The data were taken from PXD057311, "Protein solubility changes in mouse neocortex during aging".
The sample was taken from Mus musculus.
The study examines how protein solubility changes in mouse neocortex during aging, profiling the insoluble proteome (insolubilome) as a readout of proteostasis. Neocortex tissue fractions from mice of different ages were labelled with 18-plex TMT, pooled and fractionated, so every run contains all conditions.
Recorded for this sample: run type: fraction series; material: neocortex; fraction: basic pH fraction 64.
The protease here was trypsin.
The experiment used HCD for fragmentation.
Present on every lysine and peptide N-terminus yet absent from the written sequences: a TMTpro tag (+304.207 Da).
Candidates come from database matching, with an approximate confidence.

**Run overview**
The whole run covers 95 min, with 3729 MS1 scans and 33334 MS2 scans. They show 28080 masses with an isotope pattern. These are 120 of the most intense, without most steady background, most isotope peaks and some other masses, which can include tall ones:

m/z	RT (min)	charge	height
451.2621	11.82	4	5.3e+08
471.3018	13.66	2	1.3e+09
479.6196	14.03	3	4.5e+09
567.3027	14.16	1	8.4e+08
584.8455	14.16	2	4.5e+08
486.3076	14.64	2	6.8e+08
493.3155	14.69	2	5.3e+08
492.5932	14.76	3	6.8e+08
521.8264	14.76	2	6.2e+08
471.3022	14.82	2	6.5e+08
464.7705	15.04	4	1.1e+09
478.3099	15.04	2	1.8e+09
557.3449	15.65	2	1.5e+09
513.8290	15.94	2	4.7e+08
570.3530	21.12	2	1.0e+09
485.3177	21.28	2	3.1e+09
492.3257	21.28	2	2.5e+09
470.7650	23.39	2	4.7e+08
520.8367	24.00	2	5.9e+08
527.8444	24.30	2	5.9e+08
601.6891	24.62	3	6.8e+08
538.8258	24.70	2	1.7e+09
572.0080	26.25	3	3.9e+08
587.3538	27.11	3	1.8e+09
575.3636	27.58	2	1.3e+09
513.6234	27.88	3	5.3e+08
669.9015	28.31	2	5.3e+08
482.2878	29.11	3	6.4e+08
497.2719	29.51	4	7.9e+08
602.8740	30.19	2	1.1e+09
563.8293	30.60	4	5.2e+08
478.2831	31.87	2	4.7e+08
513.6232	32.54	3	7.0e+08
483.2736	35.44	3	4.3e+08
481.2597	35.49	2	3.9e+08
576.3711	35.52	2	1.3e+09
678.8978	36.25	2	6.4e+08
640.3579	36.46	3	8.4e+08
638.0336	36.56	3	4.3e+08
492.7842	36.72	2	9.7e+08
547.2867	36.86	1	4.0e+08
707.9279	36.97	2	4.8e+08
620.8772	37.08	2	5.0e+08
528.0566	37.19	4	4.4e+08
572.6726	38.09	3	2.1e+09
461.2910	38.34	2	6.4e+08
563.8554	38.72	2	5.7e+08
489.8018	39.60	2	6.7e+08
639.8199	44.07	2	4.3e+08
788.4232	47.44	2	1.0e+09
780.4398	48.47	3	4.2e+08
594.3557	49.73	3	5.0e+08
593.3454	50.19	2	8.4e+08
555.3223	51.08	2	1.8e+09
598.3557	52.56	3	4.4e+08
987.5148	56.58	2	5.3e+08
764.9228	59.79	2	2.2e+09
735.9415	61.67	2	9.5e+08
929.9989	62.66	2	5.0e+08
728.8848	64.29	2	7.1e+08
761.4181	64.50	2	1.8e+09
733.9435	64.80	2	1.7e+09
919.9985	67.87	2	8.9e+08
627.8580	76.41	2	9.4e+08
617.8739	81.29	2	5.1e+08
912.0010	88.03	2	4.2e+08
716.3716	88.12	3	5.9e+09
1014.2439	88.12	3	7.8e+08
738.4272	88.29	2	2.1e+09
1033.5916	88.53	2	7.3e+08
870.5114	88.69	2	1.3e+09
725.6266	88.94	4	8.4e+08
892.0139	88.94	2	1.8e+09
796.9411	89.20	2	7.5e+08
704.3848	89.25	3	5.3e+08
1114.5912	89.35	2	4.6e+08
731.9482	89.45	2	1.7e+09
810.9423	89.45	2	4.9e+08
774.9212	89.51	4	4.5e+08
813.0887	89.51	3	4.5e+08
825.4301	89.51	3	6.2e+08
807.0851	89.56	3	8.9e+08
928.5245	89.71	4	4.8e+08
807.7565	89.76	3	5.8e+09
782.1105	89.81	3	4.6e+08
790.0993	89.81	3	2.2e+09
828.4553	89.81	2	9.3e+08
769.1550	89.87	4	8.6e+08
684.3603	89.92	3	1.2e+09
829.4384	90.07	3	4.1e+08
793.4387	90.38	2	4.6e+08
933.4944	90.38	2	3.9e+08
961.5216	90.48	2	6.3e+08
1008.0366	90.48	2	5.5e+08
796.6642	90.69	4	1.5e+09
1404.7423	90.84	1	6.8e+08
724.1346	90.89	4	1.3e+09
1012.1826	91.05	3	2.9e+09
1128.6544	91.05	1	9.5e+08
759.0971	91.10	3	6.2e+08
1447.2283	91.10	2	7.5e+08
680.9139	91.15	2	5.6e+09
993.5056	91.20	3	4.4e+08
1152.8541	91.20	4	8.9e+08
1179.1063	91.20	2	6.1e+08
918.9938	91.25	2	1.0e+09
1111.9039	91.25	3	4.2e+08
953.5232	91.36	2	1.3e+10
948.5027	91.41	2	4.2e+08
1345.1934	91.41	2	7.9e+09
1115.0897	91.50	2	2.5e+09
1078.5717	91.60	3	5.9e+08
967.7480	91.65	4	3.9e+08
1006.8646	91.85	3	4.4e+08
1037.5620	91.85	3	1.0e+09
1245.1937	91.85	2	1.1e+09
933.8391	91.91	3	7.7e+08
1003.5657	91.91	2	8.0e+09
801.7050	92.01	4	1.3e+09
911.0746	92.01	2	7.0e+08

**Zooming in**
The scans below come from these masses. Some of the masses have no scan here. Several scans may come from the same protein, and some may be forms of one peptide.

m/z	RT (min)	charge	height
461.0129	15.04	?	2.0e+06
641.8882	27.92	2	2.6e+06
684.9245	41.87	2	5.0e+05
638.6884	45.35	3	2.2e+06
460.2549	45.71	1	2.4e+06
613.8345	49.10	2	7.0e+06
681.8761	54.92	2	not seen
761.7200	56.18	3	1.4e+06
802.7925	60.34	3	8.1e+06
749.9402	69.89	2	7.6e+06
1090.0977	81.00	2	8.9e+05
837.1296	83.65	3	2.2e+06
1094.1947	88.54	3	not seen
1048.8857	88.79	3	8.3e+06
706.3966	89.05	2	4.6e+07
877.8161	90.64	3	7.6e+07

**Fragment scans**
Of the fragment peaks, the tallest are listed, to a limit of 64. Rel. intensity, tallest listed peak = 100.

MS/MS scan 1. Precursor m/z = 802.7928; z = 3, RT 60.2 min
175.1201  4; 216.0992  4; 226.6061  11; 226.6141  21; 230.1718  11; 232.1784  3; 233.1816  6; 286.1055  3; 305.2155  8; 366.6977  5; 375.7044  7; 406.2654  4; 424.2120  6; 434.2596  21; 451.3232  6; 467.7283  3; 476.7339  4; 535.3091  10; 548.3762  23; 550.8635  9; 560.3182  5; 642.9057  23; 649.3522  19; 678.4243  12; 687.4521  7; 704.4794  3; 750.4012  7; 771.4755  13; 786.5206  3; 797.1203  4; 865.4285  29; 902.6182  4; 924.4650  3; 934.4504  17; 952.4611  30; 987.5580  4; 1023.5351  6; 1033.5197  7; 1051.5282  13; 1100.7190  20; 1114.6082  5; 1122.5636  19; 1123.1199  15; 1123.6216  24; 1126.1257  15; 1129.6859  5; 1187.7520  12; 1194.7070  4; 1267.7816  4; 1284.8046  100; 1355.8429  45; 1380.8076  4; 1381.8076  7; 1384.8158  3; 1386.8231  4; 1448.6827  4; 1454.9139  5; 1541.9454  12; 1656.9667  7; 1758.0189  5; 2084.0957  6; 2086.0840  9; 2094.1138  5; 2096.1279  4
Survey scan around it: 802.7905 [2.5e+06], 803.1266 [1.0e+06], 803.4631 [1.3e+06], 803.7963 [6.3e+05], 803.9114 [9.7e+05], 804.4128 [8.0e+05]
Suggested sequence: ETNTDSVAPSPTVVRPK - 99%
Peak assignments:
451.3232	y1 +K
548.3762	y2 +P
704.4794	y3 +R
902.6182	y5 +VV
1100.7190	y7 +PT
550.8635	y7(2+)
1187.7520	y8 +S
1284.8046	y9 +P
642.9057	y9(2+)
1355.8429	y10 +A
678.4243	y10(2+)
1454.9139	y11 +V
1541.9454	y12 +S
771.4755	y12(2+)
1656.9667	y13 +D
1758.0189	y14 +T
434.2596	b1 +E
535.3091	b2 +T
649.3522	b3 +N
750.4012	b4 +T
865.4285	b5 +D
952.4611	b6 +S
1051.5282	b7 +V
1122.5636	b8 +A
687.4521	y3-NH3
786.5206	y4-NH3
1267.7816	y9-NH3
934.4504	b6-H2O
1033.5197	b7-H2O
406.2654	a1
924.4650	a6
1023.5351	a7
797.1203	prec-NH3(3+)
216.0992	int(TN)
305.2155	tag ion

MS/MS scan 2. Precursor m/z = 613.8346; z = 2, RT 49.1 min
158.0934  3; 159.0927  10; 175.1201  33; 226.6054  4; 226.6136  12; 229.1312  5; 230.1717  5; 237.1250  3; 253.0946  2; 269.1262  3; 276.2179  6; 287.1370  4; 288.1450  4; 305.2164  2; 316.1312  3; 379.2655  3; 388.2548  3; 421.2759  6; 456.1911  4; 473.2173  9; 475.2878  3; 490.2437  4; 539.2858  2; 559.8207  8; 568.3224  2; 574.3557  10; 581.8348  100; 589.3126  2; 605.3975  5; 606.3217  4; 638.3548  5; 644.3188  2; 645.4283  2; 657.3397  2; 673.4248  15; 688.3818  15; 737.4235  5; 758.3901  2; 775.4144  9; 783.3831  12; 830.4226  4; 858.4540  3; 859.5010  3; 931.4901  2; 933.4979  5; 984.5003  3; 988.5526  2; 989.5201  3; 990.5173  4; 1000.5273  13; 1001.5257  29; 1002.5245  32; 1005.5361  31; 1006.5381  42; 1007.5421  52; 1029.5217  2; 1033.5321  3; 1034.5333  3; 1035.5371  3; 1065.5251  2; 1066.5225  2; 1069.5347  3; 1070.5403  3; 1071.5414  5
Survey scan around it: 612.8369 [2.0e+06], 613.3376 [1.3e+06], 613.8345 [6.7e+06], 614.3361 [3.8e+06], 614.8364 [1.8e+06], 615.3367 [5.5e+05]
Suggested sequence: M[Oxidation]SVVWER - 99%
Peak assignments:
175.1201	y1 +R
490.2437	y3 +WE
589.3126	y4 +V
688.3818	y5 +V
775.4144	y6 +S
539.2858	b2 +M[Oxidation]S
638.3548	b3 +V
737.4235	b4 +V
158.0934	y1-NH3
287.1370	y2-NH3
473.2173	y3-NH3
758.3901	y6-NH3
475.2878	b2-CH4SO
574.3557	b3-CH4SO
673.4248	b4-CH4SO
859.5010	b5-CH4SO
988.5526	b6-CH4SO
1034.5333	b6-H2O
581.8348	prec-CH4SO(2+)
159.0927	imm. W
305.2164	tag ion
1035.5371	b6-H2O iso1

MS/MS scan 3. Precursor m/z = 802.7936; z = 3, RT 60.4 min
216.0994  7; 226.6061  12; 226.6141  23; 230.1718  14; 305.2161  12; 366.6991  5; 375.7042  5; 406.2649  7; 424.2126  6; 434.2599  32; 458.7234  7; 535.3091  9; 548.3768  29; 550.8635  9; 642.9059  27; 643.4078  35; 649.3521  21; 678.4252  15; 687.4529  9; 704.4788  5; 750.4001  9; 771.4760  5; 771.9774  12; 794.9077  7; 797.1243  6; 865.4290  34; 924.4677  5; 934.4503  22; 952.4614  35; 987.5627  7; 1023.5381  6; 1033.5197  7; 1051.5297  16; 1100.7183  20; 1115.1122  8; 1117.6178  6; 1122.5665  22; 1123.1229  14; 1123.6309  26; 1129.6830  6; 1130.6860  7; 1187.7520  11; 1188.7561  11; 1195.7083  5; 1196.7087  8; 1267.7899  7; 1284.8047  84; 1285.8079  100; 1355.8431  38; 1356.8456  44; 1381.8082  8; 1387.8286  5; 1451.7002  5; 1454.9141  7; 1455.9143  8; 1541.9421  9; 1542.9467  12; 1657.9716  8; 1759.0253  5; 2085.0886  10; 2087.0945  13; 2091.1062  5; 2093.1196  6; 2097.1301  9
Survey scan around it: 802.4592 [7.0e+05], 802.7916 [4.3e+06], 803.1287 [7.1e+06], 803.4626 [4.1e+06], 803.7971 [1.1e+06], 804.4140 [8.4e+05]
Same precursor as scan 1 and at about the same time. Recurring here: scan 1's y8, y9, y9(2+), y10, y10(2+), y11, y12 and y12(2+).
Suggested sequence: ETNTDSVAPSPTVVRPK - 99%
Peak assignments:
548.3768	y2 +PK
704.4788	y3 +R
1100.7183	y7
550.8635	y7(2+)
1187.7520	y8 +S
1284.8047	y9 +P
642.9059	y9(2+)
1355.8431	y10 +A
678.4252	y10(2+)
1454.9141	y11 +V
1541.9421	y12 +S
771.4760	y12(2+)
434.2599	b1 +E
535.3091	b2 +T
649.3521	b3 +N
750.4001	b4 +T
865.4290	b5 +D
952.4614	b6 +S
1051.5297	b7 +V
1122.5665	b8 +A
687.4529	y3-NH3
1267.7899	y9-NH3
934.4503	b6-H2O
1033.5197	b7-H2O
406.2649	a1
924.4677	a6
1023.5381	a7
797.1243	prec-NH3(3+)
216.0994	int(TN)
305.2161	tag ion
643.4078	y9(2+) iso1
1188.7561	y8 iso1
1285.8079	y9 iso1
1356.8456	y10 iso1
1455.9143	y11 iso1
1542.9467	y12 iso1

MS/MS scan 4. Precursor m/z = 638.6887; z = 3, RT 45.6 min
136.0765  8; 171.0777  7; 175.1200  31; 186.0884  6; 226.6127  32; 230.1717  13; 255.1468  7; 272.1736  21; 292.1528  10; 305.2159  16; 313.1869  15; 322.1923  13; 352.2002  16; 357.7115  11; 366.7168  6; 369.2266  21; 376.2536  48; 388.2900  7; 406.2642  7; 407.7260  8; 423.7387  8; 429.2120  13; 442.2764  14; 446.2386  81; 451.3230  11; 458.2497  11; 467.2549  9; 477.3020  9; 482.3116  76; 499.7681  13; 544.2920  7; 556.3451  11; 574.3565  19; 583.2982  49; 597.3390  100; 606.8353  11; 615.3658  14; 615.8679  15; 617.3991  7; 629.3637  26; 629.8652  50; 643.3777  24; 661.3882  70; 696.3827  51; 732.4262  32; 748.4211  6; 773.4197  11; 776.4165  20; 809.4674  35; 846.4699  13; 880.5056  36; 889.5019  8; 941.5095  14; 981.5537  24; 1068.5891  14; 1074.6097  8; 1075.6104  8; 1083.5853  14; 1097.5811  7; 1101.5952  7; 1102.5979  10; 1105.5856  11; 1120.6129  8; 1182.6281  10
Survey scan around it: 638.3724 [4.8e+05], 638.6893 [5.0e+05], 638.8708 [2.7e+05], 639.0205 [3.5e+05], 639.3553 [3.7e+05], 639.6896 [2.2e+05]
Suggested sequence: APTSANSTAILHPSSR - 99%
Peak assignments:
175.1200	y1 +R
446.2386	y4 +PSS
583.2982	y5 +H
292.1528	y5(2+)
696.3827	y6 +L
809.4674	y7 +I
880.5056	y8 +A
981.5537	y9 +T
1068.5891	y10 +S
1182.6281	y11 +N
376.2536	b1 +A
574.3565	b3 +PT
661.3882	b4 +S
732.4262	b5 +A
846.4699	b6 +N
1105.5856	b9 +STA
429.2120	y4-NH3
556.3451	b3-H2O
643.3777	b4-H2O
186.0884	int(AN)
305.2159	tag ion

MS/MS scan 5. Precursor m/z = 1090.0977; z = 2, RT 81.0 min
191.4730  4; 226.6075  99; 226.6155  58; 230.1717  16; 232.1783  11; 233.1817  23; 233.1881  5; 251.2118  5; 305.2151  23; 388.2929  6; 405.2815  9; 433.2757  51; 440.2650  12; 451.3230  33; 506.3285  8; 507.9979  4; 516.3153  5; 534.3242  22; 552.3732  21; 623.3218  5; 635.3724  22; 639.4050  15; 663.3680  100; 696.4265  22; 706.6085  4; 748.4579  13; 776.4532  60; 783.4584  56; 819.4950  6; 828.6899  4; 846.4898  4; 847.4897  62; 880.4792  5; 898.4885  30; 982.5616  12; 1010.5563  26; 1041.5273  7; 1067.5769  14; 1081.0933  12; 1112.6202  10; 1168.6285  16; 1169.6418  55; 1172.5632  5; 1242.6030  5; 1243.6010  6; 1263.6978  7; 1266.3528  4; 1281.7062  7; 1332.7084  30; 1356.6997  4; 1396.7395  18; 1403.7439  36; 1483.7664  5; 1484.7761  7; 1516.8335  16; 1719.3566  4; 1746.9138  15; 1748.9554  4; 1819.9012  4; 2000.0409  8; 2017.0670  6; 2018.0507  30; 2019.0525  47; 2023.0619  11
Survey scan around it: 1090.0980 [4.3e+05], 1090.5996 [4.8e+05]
Suggested sequence: QTEIAYGTLDSGSTK - 99%
Peak assignments:
451.3230	y1 +K
552.3732	y2 +T
639.4050	y3 +S
696.4265	y4 +G
783.4584	y5 +S
898.4885	y6 +D
1112.6202	y8 +TL
1169.6418	y9 +G
1332.7084	y10 +Y
1403.7439	y11 +A
1516.8335	y12 +I
1746.9138	y14 +TE
433.2757	b1 +Q
534.3242	b2 +T
663.3680	b3 +E
776.4532	b4 +I
847.4897	b5 +A
1010.5563	b6 +Y
1067.5769	b7 +G
1168.6285	b8 +T
1281.7062	b9 +L
1396.7395	b10 +D
1483.7664	b11 +S
880.4792	y6-H2O
516.3153	b2-H2O
1263.6978	b9-H2O
405.2815	a1
506.3285	a2
635.3724	a3
748.4579	a4
819.4950	a5
982.5616	a6
1081.0933	prec-H2O(2+)
305.2151	tag ion
1484.7761	b11 iso1

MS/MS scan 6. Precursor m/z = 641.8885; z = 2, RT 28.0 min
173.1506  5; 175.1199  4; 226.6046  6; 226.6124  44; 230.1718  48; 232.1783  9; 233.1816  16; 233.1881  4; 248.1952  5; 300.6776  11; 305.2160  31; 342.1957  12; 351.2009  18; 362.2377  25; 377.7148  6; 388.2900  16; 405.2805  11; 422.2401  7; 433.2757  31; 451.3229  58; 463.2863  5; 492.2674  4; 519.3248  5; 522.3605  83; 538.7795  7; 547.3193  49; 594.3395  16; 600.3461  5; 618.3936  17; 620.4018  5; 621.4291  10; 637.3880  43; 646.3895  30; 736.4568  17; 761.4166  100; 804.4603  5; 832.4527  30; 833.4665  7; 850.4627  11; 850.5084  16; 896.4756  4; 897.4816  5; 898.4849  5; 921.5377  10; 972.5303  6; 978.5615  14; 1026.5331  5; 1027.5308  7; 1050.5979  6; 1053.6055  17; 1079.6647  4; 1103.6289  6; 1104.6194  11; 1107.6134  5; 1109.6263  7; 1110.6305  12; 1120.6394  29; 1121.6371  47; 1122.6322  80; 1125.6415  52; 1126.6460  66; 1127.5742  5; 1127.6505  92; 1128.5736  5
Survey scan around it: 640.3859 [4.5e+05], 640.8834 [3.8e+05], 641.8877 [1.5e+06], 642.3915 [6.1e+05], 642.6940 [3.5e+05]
Suggested sequence: GANVDAK - 99%
Peak assignments:
451.3229	y1 +K
522.3605	y2 +A
637.3880	y3 +D
736.4568	y4 +V
850.5084	y5 +N
921.5377	y6 +A
362.2377	b1 +G
433.2757	b2 +A
547.3193	b3 +N
646.3895	b4 +V
761.4166	b5 +D
832.4527	b6 +A
833.4665	y5-NH3
405.2805	a2
519.3248	a3
618.3936	a4
804.4603	a6
305.2160	tag ion

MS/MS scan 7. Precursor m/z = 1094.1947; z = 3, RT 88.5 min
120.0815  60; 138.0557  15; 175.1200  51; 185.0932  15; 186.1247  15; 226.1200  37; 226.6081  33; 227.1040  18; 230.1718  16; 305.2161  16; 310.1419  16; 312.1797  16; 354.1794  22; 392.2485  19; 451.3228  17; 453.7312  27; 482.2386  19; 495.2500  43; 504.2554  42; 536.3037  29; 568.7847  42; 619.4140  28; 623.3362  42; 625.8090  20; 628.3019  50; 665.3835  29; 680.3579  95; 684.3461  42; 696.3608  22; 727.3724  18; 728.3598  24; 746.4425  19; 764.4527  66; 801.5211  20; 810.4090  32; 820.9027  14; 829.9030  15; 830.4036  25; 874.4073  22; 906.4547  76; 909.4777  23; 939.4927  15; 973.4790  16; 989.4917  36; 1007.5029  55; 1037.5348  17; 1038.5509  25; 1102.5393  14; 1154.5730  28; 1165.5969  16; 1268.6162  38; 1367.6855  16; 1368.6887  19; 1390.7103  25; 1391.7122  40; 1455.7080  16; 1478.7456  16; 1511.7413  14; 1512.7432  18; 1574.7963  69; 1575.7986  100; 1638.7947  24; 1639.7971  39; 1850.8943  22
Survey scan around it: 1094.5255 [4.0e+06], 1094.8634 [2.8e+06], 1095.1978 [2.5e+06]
Suggested sequence: SGSSGPETFNVGSMPSPQQQVM[Oxidation]VGQMHR - 99%
Peak assignments:
175.1200	y1 +R
312.1797	y2 +H
628.3019	y5 +GQM
727.3724	y6 +V
874.4073	y7 +M[Oxidation]
973.4790	y8 +V
1638.7947	y14
392.2485	b1 +S
536.3037	b3 +GS
623.3362	b4 +S
680.3579	b5 +G
906.4547	b7 +PE
1007.5029	b8 +T
1154.5730	b9 +F
1268.6162	b10 +N
1367.6855	b11 +V
1511.7413	b13 +GS
810.4090	y7-CH4SO
909.4777	y8-CH4SO
1037.5348	y9-CH4SO
1165.5969	y10-CH4SO
1390.7103	y12-CH4SO
1574.7963	y14-CH4SO
989.4917	b8-H2O
354.1794	int(PQQ)
482.2386	int(PQQQ)
120.0815	imm. F
305.2161	tag ion
1368.6887	b11 iso1
1391.7122	y12-CH4SO iso1
1512.7432	b13 iso1
1575.7986	y14-CH4SO iso1
1639.7971	y14 iso1

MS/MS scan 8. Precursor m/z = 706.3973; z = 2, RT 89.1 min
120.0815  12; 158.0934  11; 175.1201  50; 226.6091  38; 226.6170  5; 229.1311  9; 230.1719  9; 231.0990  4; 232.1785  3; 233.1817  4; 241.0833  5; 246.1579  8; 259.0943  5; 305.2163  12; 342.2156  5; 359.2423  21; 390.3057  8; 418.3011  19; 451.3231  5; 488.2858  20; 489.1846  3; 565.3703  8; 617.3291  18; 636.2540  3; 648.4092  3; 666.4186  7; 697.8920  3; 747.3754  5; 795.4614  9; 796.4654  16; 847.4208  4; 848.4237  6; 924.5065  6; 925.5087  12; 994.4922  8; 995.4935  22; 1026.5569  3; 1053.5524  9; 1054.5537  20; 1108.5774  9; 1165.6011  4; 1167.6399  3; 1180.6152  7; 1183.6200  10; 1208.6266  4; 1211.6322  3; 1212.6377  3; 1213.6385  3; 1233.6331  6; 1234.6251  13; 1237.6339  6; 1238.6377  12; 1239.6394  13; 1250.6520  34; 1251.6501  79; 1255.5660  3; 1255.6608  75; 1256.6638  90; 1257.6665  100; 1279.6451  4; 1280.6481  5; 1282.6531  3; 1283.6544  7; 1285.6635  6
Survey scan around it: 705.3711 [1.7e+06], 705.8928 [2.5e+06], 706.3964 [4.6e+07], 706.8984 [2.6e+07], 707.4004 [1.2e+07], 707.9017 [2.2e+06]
Suggested sequence: LFTEEELAR - 99%
Peak assignments:
175.1201	y1 +R
246.1579	y2 +A
359.2423	y3 +L
488.2858	y4 +E
617.3291	y5 +E
847.4208	y7 +TE
994.4922	y8 +F
418.3011	b1 +L
565.3703	b2 +F
666.4186	b3 +T
795.4614	b4 +E
924.5065	b5 +E
1053.5524	b6 +E
158.0934	y1-NH3
229.1311	y2-NH3
342.2156	y3-NH3
648.4092	b3-H2O
390.3057	a1
489.1846	int(TEEE)
120.0815	imm. F
305.2163	tag ion

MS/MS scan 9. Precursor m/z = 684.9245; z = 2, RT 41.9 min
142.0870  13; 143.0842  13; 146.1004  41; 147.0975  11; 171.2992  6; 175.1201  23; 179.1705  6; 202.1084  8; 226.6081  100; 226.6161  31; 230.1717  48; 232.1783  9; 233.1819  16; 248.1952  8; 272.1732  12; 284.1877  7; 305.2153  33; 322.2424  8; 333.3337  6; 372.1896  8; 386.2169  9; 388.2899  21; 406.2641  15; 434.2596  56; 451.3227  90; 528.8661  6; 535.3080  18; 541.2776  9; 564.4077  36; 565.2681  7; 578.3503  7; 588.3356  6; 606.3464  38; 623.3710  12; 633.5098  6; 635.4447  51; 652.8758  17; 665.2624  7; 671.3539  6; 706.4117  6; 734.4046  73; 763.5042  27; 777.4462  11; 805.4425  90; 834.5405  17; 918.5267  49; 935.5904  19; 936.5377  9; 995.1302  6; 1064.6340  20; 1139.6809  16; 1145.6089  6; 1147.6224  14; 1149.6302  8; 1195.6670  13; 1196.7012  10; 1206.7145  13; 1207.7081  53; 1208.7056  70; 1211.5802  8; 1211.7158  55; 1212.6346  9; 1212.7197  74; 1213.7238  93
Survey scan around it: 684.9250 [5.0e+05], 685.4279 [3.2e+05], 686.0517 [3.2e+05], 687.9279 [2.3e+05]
Suggested sequence: ETAQALK - 90%; alternatively ETAQAIK - 5%
Leucine and isoleucine cannot be told apart here.
Peak assignments (best match):
451.3227	y1 +K
564.4077	y2 +L
635.4447	y3 +A
763.5042	y4 +Q
834.5405	y5 +A
935.5904	y6 +T
434.2596	b1 +E
535.3080	b2 +T
606.3464	b3 +A
734.4046	b4 +Q
805.4425	b5 +A
918.5267	b6 +L
588.3356	b3-H2O
406.2641	a1
578.3503	a3
706.4117	a4
777.4462	a5
372.1896	int(TAQA)
305.2153	tag ion

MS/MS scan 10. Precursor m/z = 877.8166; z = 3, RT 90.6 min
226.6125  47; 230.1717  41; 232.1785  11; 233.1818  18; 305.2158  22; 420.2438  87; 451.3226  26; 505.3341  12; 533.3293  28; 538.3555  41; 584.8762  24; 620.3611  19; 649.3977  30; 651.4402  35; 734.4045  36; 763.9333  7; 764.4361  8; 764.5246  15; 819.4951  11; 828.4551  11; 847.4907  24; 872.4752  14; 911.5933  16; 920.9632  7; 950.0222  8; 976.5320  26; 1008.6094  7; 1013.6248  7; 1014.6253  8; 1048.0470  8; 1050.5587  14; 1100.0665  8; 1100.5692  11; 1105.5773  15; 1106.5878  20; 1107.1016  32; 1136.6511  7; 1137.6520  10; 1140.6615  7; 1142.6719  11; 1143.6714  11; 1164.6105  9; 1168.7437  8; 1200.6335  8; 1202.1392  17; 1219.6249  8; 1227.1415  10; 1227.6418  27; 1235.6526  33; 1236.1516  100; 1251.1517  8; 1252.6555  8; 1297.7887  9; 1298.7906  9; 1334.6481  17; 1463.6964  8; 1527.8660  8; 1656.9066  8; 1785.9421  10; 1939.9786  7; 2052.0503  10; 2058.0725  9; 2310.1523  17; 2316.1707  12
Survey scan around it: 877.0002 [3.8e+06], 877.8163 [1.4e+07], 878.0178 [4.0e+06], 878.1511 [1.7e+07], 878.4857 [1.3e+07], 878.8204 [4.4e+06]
Suggested sequence: DISNLEENDETRFILSK - 99%
Peak assignments:
451.3226	y1 +K
538.3555	y2 +S
651.4402	y3 +L
764.5246	y4 +I
911.5933	y5 +F
1168.7437	y7 +TR
584.8762	y7(2+)
1297.7887	y8 +E
649.3977	y8(2+)
763.9333	y10(2+) +ND
828.4551	y11(2+) +E
420.2438	b1 +D
533.3293	b2 +I
620.3611	b3 +S
734.4045	b4 +N
847.4907	b5 +L
976.5320	b6 +E
1105.5773	b7 +E
1219.6249	b8 +N
1334.6481	b9 +D
1463.6964	b10 +E
505.3341	a2
819.4951	a5
305.2158	tag ion
764.4361	y10(2+) iso1
1106.5878	b7 iso1
1298.7906	y8 iso1

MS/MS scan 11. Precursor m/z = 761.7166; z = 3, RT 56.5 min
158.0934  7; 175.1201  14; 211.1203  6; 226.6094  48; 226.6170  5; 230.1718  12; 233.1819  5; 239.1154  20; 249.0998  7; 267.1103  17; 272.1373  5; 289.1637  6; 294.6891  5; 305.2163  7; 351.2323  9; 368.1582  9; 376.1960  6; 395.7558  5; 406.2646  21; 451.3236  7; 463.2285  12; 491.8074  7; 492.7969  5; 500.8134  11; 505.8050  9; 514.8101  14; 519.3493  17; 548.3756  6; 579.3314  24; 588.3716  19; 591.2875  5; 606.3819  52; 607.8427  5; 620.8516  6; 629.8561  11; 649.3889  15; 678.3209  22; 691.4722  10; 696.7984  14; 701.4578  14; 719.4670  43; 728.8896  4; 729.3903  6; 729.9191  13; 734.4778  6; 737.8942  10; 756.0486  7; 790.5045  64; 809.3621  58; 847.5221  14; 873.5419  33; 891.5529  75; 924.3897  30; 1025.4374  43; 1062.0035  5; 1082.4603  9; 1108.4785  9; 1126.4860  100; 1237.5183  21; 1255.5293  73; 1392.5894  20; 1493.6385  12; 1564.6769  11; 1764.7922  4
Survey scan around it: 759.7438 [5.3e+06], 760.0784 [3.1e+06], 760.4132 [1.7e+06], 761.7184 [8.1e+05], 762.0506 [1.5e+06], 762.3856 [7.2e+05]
Suggested sequence: TISLATHETTDMSQSSGGR - 99%
Peak assignments:
175.1201	y1 +R
289.1637	y3 +GG
376.1960	y4 +S
463.2285	y5 +S
591.2875	y6 +Q
678.3209	y7 +S
809.3621	y8 +M
924.3897	y9 +D
1025.4374	y10 +T
1126.4860	y11 +T
1255.5293	y12 +E
1392.5894	y13 +H
696.7984	y13(2+)
1493.6385	y14 +T
1564.6769	y15 +A
1764.7922	y17 +SL
406.2646	b1 +T
519.3493	b2 +I
606.3819	b3 +S
719.4670	b4 +L
790.5045	b5 +A
891.5529	b6 +T
514.8101	b7(2+) +H
579.3314	b8(2+) +E
629.8561	b9(2+) +T
737.8942	b11(2+) +TD
158.0934	y1-NH3
272.1373	y3-NH3
1108.4785	y11-H2O
1237.5183	y12-H2O
588.3716	b3-H2O
701.4578	b4-H2O
873.5419	b6-H2O
505.8050	b7-H2O(2+)
620.8516	b9-H2O(2+)
728.8896	b11-H2O(2+)
691.4722	a4
211.1203	int(TH-CO)
239.1154	int(TH)
249.0998	int(HE-H2O)
267.1103	int(HE)
368.1582	int(THE)
305.2163	tag ion
729.3903	b11-H2O(2+) iso1

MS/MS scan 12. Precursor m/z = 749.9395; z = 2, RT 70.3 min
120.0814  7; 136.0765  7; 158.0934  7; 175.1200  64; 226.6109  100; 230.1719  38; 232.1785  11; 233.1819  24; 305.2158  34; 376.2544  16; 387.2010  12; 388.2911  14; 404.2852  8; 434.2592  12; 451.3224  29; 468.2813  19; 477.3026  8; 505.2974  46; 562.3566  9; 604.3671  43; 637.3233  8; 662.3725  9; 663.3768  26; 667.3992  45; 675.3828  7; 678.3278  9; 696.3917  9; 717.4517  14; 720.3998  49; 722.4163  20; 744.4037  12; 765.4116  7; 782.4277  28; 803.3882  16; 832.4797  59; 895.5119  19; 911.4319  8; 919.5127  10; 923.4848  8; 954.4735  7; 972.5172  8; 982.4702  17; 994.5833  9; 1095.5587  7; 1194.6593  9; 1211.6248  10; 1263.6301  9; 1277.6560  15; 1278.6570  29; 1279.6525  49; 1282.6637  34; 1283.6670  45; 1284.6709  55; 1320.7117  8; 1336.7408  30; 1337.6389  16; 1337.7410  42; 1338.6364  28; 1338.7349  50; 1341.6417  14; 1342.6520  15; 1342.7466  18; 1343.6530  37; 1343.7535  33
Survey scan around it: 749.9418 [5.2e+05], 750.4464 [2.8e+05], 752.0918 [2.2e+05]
Suggested sequence: IEGIDSEK - 60%; alternatively another sequence or form - 40%
Peak assignments:
451.3224	y1 +K
667.3992	y3 +SE
782.4277	y4 +D
895.5119	y5 +I
604.3671	b3 +IEG
717.4517	b4 +I
832.4797	b5 +D
919.5127	b6 +S
562.3566	y2-H2O
305.2158	tag ion

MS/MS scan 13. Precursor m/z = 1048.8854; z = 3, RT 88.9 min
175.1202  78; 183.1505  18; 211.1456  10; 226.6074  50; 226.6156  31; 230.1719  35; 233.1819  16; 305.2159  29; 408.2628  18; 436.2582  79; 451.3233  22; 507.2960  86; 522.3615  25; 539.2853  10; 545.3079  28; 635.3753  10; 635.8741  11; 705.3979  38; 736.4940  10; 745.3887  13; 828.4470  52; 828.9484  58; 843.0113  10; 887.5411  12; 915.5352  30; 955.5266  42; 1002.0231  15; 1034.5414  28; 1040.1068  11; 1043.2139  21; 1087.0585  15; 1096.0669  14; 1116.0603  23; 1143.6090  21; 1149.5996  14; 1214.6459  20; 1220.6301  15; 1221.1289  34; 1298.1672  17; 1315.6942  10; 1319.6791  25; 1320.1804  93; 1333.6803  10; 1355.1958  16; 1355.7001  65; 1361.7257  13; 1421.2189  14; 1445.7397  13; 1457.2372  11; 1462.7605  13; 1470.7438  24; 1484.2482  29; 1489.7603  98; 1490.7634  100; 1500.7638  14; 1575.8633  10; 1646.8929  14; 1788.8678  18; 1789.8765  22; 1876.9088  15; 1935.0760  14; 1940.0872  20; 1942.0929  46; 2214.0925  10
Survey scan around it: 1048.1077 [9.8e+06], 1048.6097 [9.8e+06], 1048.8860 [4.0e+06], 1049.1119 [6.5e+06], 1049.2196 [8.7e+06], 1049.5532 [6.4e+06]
Suggested sequence: MAPTPIPTRSPSDSSTASTPIAEQIER - 99%
Peak assignments:
175.1202	y1 +R
545.3079	y4 +QIE
745.3887	y6 +AE
955.5266	y8 +PI
1143.6090	y10 +ST
1214.6459	y11 +A
1315.6942	y12 +T
1489.7603	y14 +SS
1788.8678	y17 +PSD
1220.6301	y23(2+)
1319.6791	y25(2+) +PT
1355.1958	y26(2+) +A
436.2582	b1 +M
507.2960	b2 +A
705.3979	b4 +PT
915.5352	b6 +PI
635.3753	b9(2+) +PTR
828.4470	b13(2+)
1087.0585	b19-NH3(2+)
1355.7001	b24-H2O(2+)
408.2628	a1
887.5411	a6
1043.2139	prec-NH3(3+)
183.1505	int(PI-CO)
211.1456	int(PI)
539.2853	int(PIAEQ)
305.2159	tag ion
635.8741	b9(2+) iso1
828.9484	b13(2+) iso1
1221.1289	y23(2+) iso1
1490.7634	y14 iso1
1789.8765	y17 iso1

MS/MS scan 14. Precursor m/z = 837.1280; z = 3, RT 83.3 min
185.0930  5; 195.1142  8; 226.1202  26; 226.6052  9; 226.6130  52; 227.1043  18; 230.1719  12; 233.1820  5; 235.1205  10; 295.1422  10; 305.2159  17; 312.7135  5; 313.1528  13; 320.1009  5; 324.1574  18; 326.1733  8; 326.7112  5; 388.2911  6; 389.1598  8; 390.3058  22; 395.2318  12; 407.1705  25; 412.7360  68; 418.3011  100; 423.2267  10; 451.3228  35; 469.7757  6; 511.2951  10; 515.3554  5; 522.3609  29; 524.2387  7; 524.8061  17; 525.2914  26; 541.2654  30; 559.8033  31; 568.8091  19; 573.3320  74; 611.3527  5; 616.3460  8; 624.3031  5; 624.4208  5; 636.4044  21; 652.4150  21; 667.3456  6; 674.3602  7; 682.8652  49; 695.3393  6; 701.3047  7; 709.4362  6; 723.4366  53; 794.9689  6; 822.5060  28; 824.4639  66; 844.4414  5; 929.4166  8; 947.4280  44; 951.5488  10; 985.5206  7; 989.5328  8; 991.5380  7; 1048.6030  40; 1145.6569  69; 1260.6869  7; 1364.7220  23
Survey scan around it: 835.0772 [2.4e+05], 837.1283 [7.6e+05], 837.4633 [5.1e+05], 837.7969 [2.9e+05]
Suggested sequence: IPHGDPQSLDPPEVSNAK - 99%
Peak assignments:
451.3228	y1 +K
522.3609	y2 +A
636.4044	y3 +N
723.4366	y4 +S
822.5060	y5 +V
951.5488	y6 +E
1048.6030	y7 +P
524.8061	y7(2+)
1145.6569	y8 +P
573.3320	y8(2+)
1260.6869	y9 +D
418.3011	b1 +I
515.3554	b2 +P
652.4150	b3 +H
326.7112	b3(2+)
709.4362	b4 +G
824.4639	b5 +D
412.7360	b5(2+)
525.2914	b7(2+) +PQ
568.8091	b8(2+) +S
1364.7220	b10 +LD
682.8652	b10(2+)
844.4414	b13(2+) +PPE
559.8033	b8-H2O(2+)
616.3460	b9-H2O(2+)
390.3058	a1
624.4208	a3
195.1142	int(PP)
226.1202	int(PQ)
227.1043	int(PE)
235.1205	int(PH)
295.1422	int(PQS-H2O)
313.1528	int(PQS)
324.1574	int(PPE)
326.1733	int(LDP)
407.1705	int(PHGD)
423.2267	int(LDPP)
541.2654	int(PQSLD)
624.3031	int(PPEVSN)
305.2159	tag ion

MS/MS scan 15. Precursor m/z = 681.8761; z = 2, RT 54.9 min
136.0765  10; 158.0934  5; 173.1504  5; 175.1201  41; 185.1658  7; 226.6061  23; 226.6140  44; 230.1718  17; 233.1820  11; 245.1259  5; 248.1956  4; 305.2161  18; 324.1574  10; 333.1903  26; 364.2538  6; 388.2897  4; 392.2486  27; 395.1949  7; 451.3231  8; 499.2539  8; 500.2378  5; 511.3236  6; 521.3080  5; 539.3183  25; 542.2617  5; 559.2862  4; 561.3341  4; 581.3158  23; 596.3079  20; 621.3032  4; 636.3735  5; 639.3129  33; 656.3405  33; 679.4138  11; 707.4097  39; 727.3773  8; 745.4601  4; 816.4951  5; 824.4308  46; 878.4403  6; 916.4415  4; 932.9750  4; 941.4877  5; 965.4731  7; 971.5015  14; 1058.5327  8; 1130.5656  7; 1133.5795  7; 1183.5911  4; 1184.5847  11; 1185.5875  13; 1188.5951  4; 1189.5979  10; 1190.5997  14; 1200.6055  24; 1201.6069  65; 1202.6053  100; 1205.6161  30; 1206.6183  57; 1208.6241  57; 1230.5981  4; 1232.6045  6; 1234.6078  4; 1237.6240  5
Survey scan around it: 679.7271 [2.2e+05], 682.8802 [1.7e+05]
Suggested sequence: SFPAPPEASR - 99%
Peak assignments:
175.1201	y1 +R
333.1903	y3 +AS
559.2862	y5 +PE
656.3405	y6 +P
727.3773	y7 +A
824.4308	y8 +P
971.5015	y9 +F
392.2486	b1 +S
539.3183	b2 +F
636.3735	b3 +P
707.4097	b4 +A
158.0934	y1-NH3
245.1259	y2-NH3
542.2617	y5-NH3
639.3129	y6-NH3
521.3080	b2-H2O
364.2538	a1
511.3236	a2
679.4138	a4
324.1574	int(PPE)
395.1949	int(APPE)
305.2161	tag ion

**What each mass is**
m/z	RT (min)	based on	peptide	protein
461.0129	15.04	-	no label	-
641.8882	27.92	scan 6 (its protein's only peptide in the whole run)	GANVDAK	Ankrd28 (rests on one peptide)
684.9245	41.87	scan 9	ETAQALK	Tln2 (or a close relative)
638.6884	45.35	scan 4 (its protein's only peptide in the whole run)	APTSANSTAILHPSSR	Kcnn3 (rests on one peptide)
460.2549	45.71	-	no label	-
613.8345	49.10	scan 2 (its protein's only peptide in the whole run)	M[Oxidation]SVVWER	Dpysl5 (rests on one peptide)
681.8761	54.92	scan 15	SFPAPPEASR	Dpp6
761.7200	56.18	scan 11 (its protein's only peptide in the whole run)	TISLATHETTDMSQSSGGR	Gpr22 (rests on one peptide)
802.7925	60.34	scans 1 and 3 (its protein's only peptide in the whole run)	ETNTDSVAPSPTVVRPK	Wwc1 (rests on one peptide)
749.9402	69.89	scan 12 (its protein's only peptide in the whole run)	IEGIDSEK (uncertain)	T complex protein-10 (Q99206), if the peptide is right (rests on one peptide)
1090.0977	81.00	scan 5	QTEIAYGTLDSGSTK	Gria3 (or a close relative)
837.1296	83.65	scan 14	IPHGDPQSLDPPEVSNAK	Dpp6
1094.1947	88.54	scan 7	SGSSGPETFNVGSMPSPQQQVM[Oxidation]VGQMHR	Tln2
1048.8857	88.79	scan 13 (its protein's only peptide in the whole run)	MAPTPIPTRSPSDSSTASTPIAEQIER	Dbn1 (rests on one peptide)
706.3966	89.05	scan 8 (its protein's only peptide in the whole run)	LFTEEELAR	Nenf (rests on one peptide)
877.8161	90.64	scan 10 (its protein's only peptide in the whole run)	DISNLEENDETRFILSK	Slc6a17 (rests on one peptide)

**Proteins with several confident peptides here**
- Scans 7 and 9: 2 peptides of Talin-2 (Tln2, Q71LX4). These scans cover residues 459-486 and 1126-1132 of its 2375 residues. 1 of the peptides could also come from a close relative.
- Scans 14 and 15: 2 peptides of A-type potassium channel modulatory protein DPP6 (Dpp6, E9PWX1). These scans cover residues 17-26 and 218-235 of its 859 residues.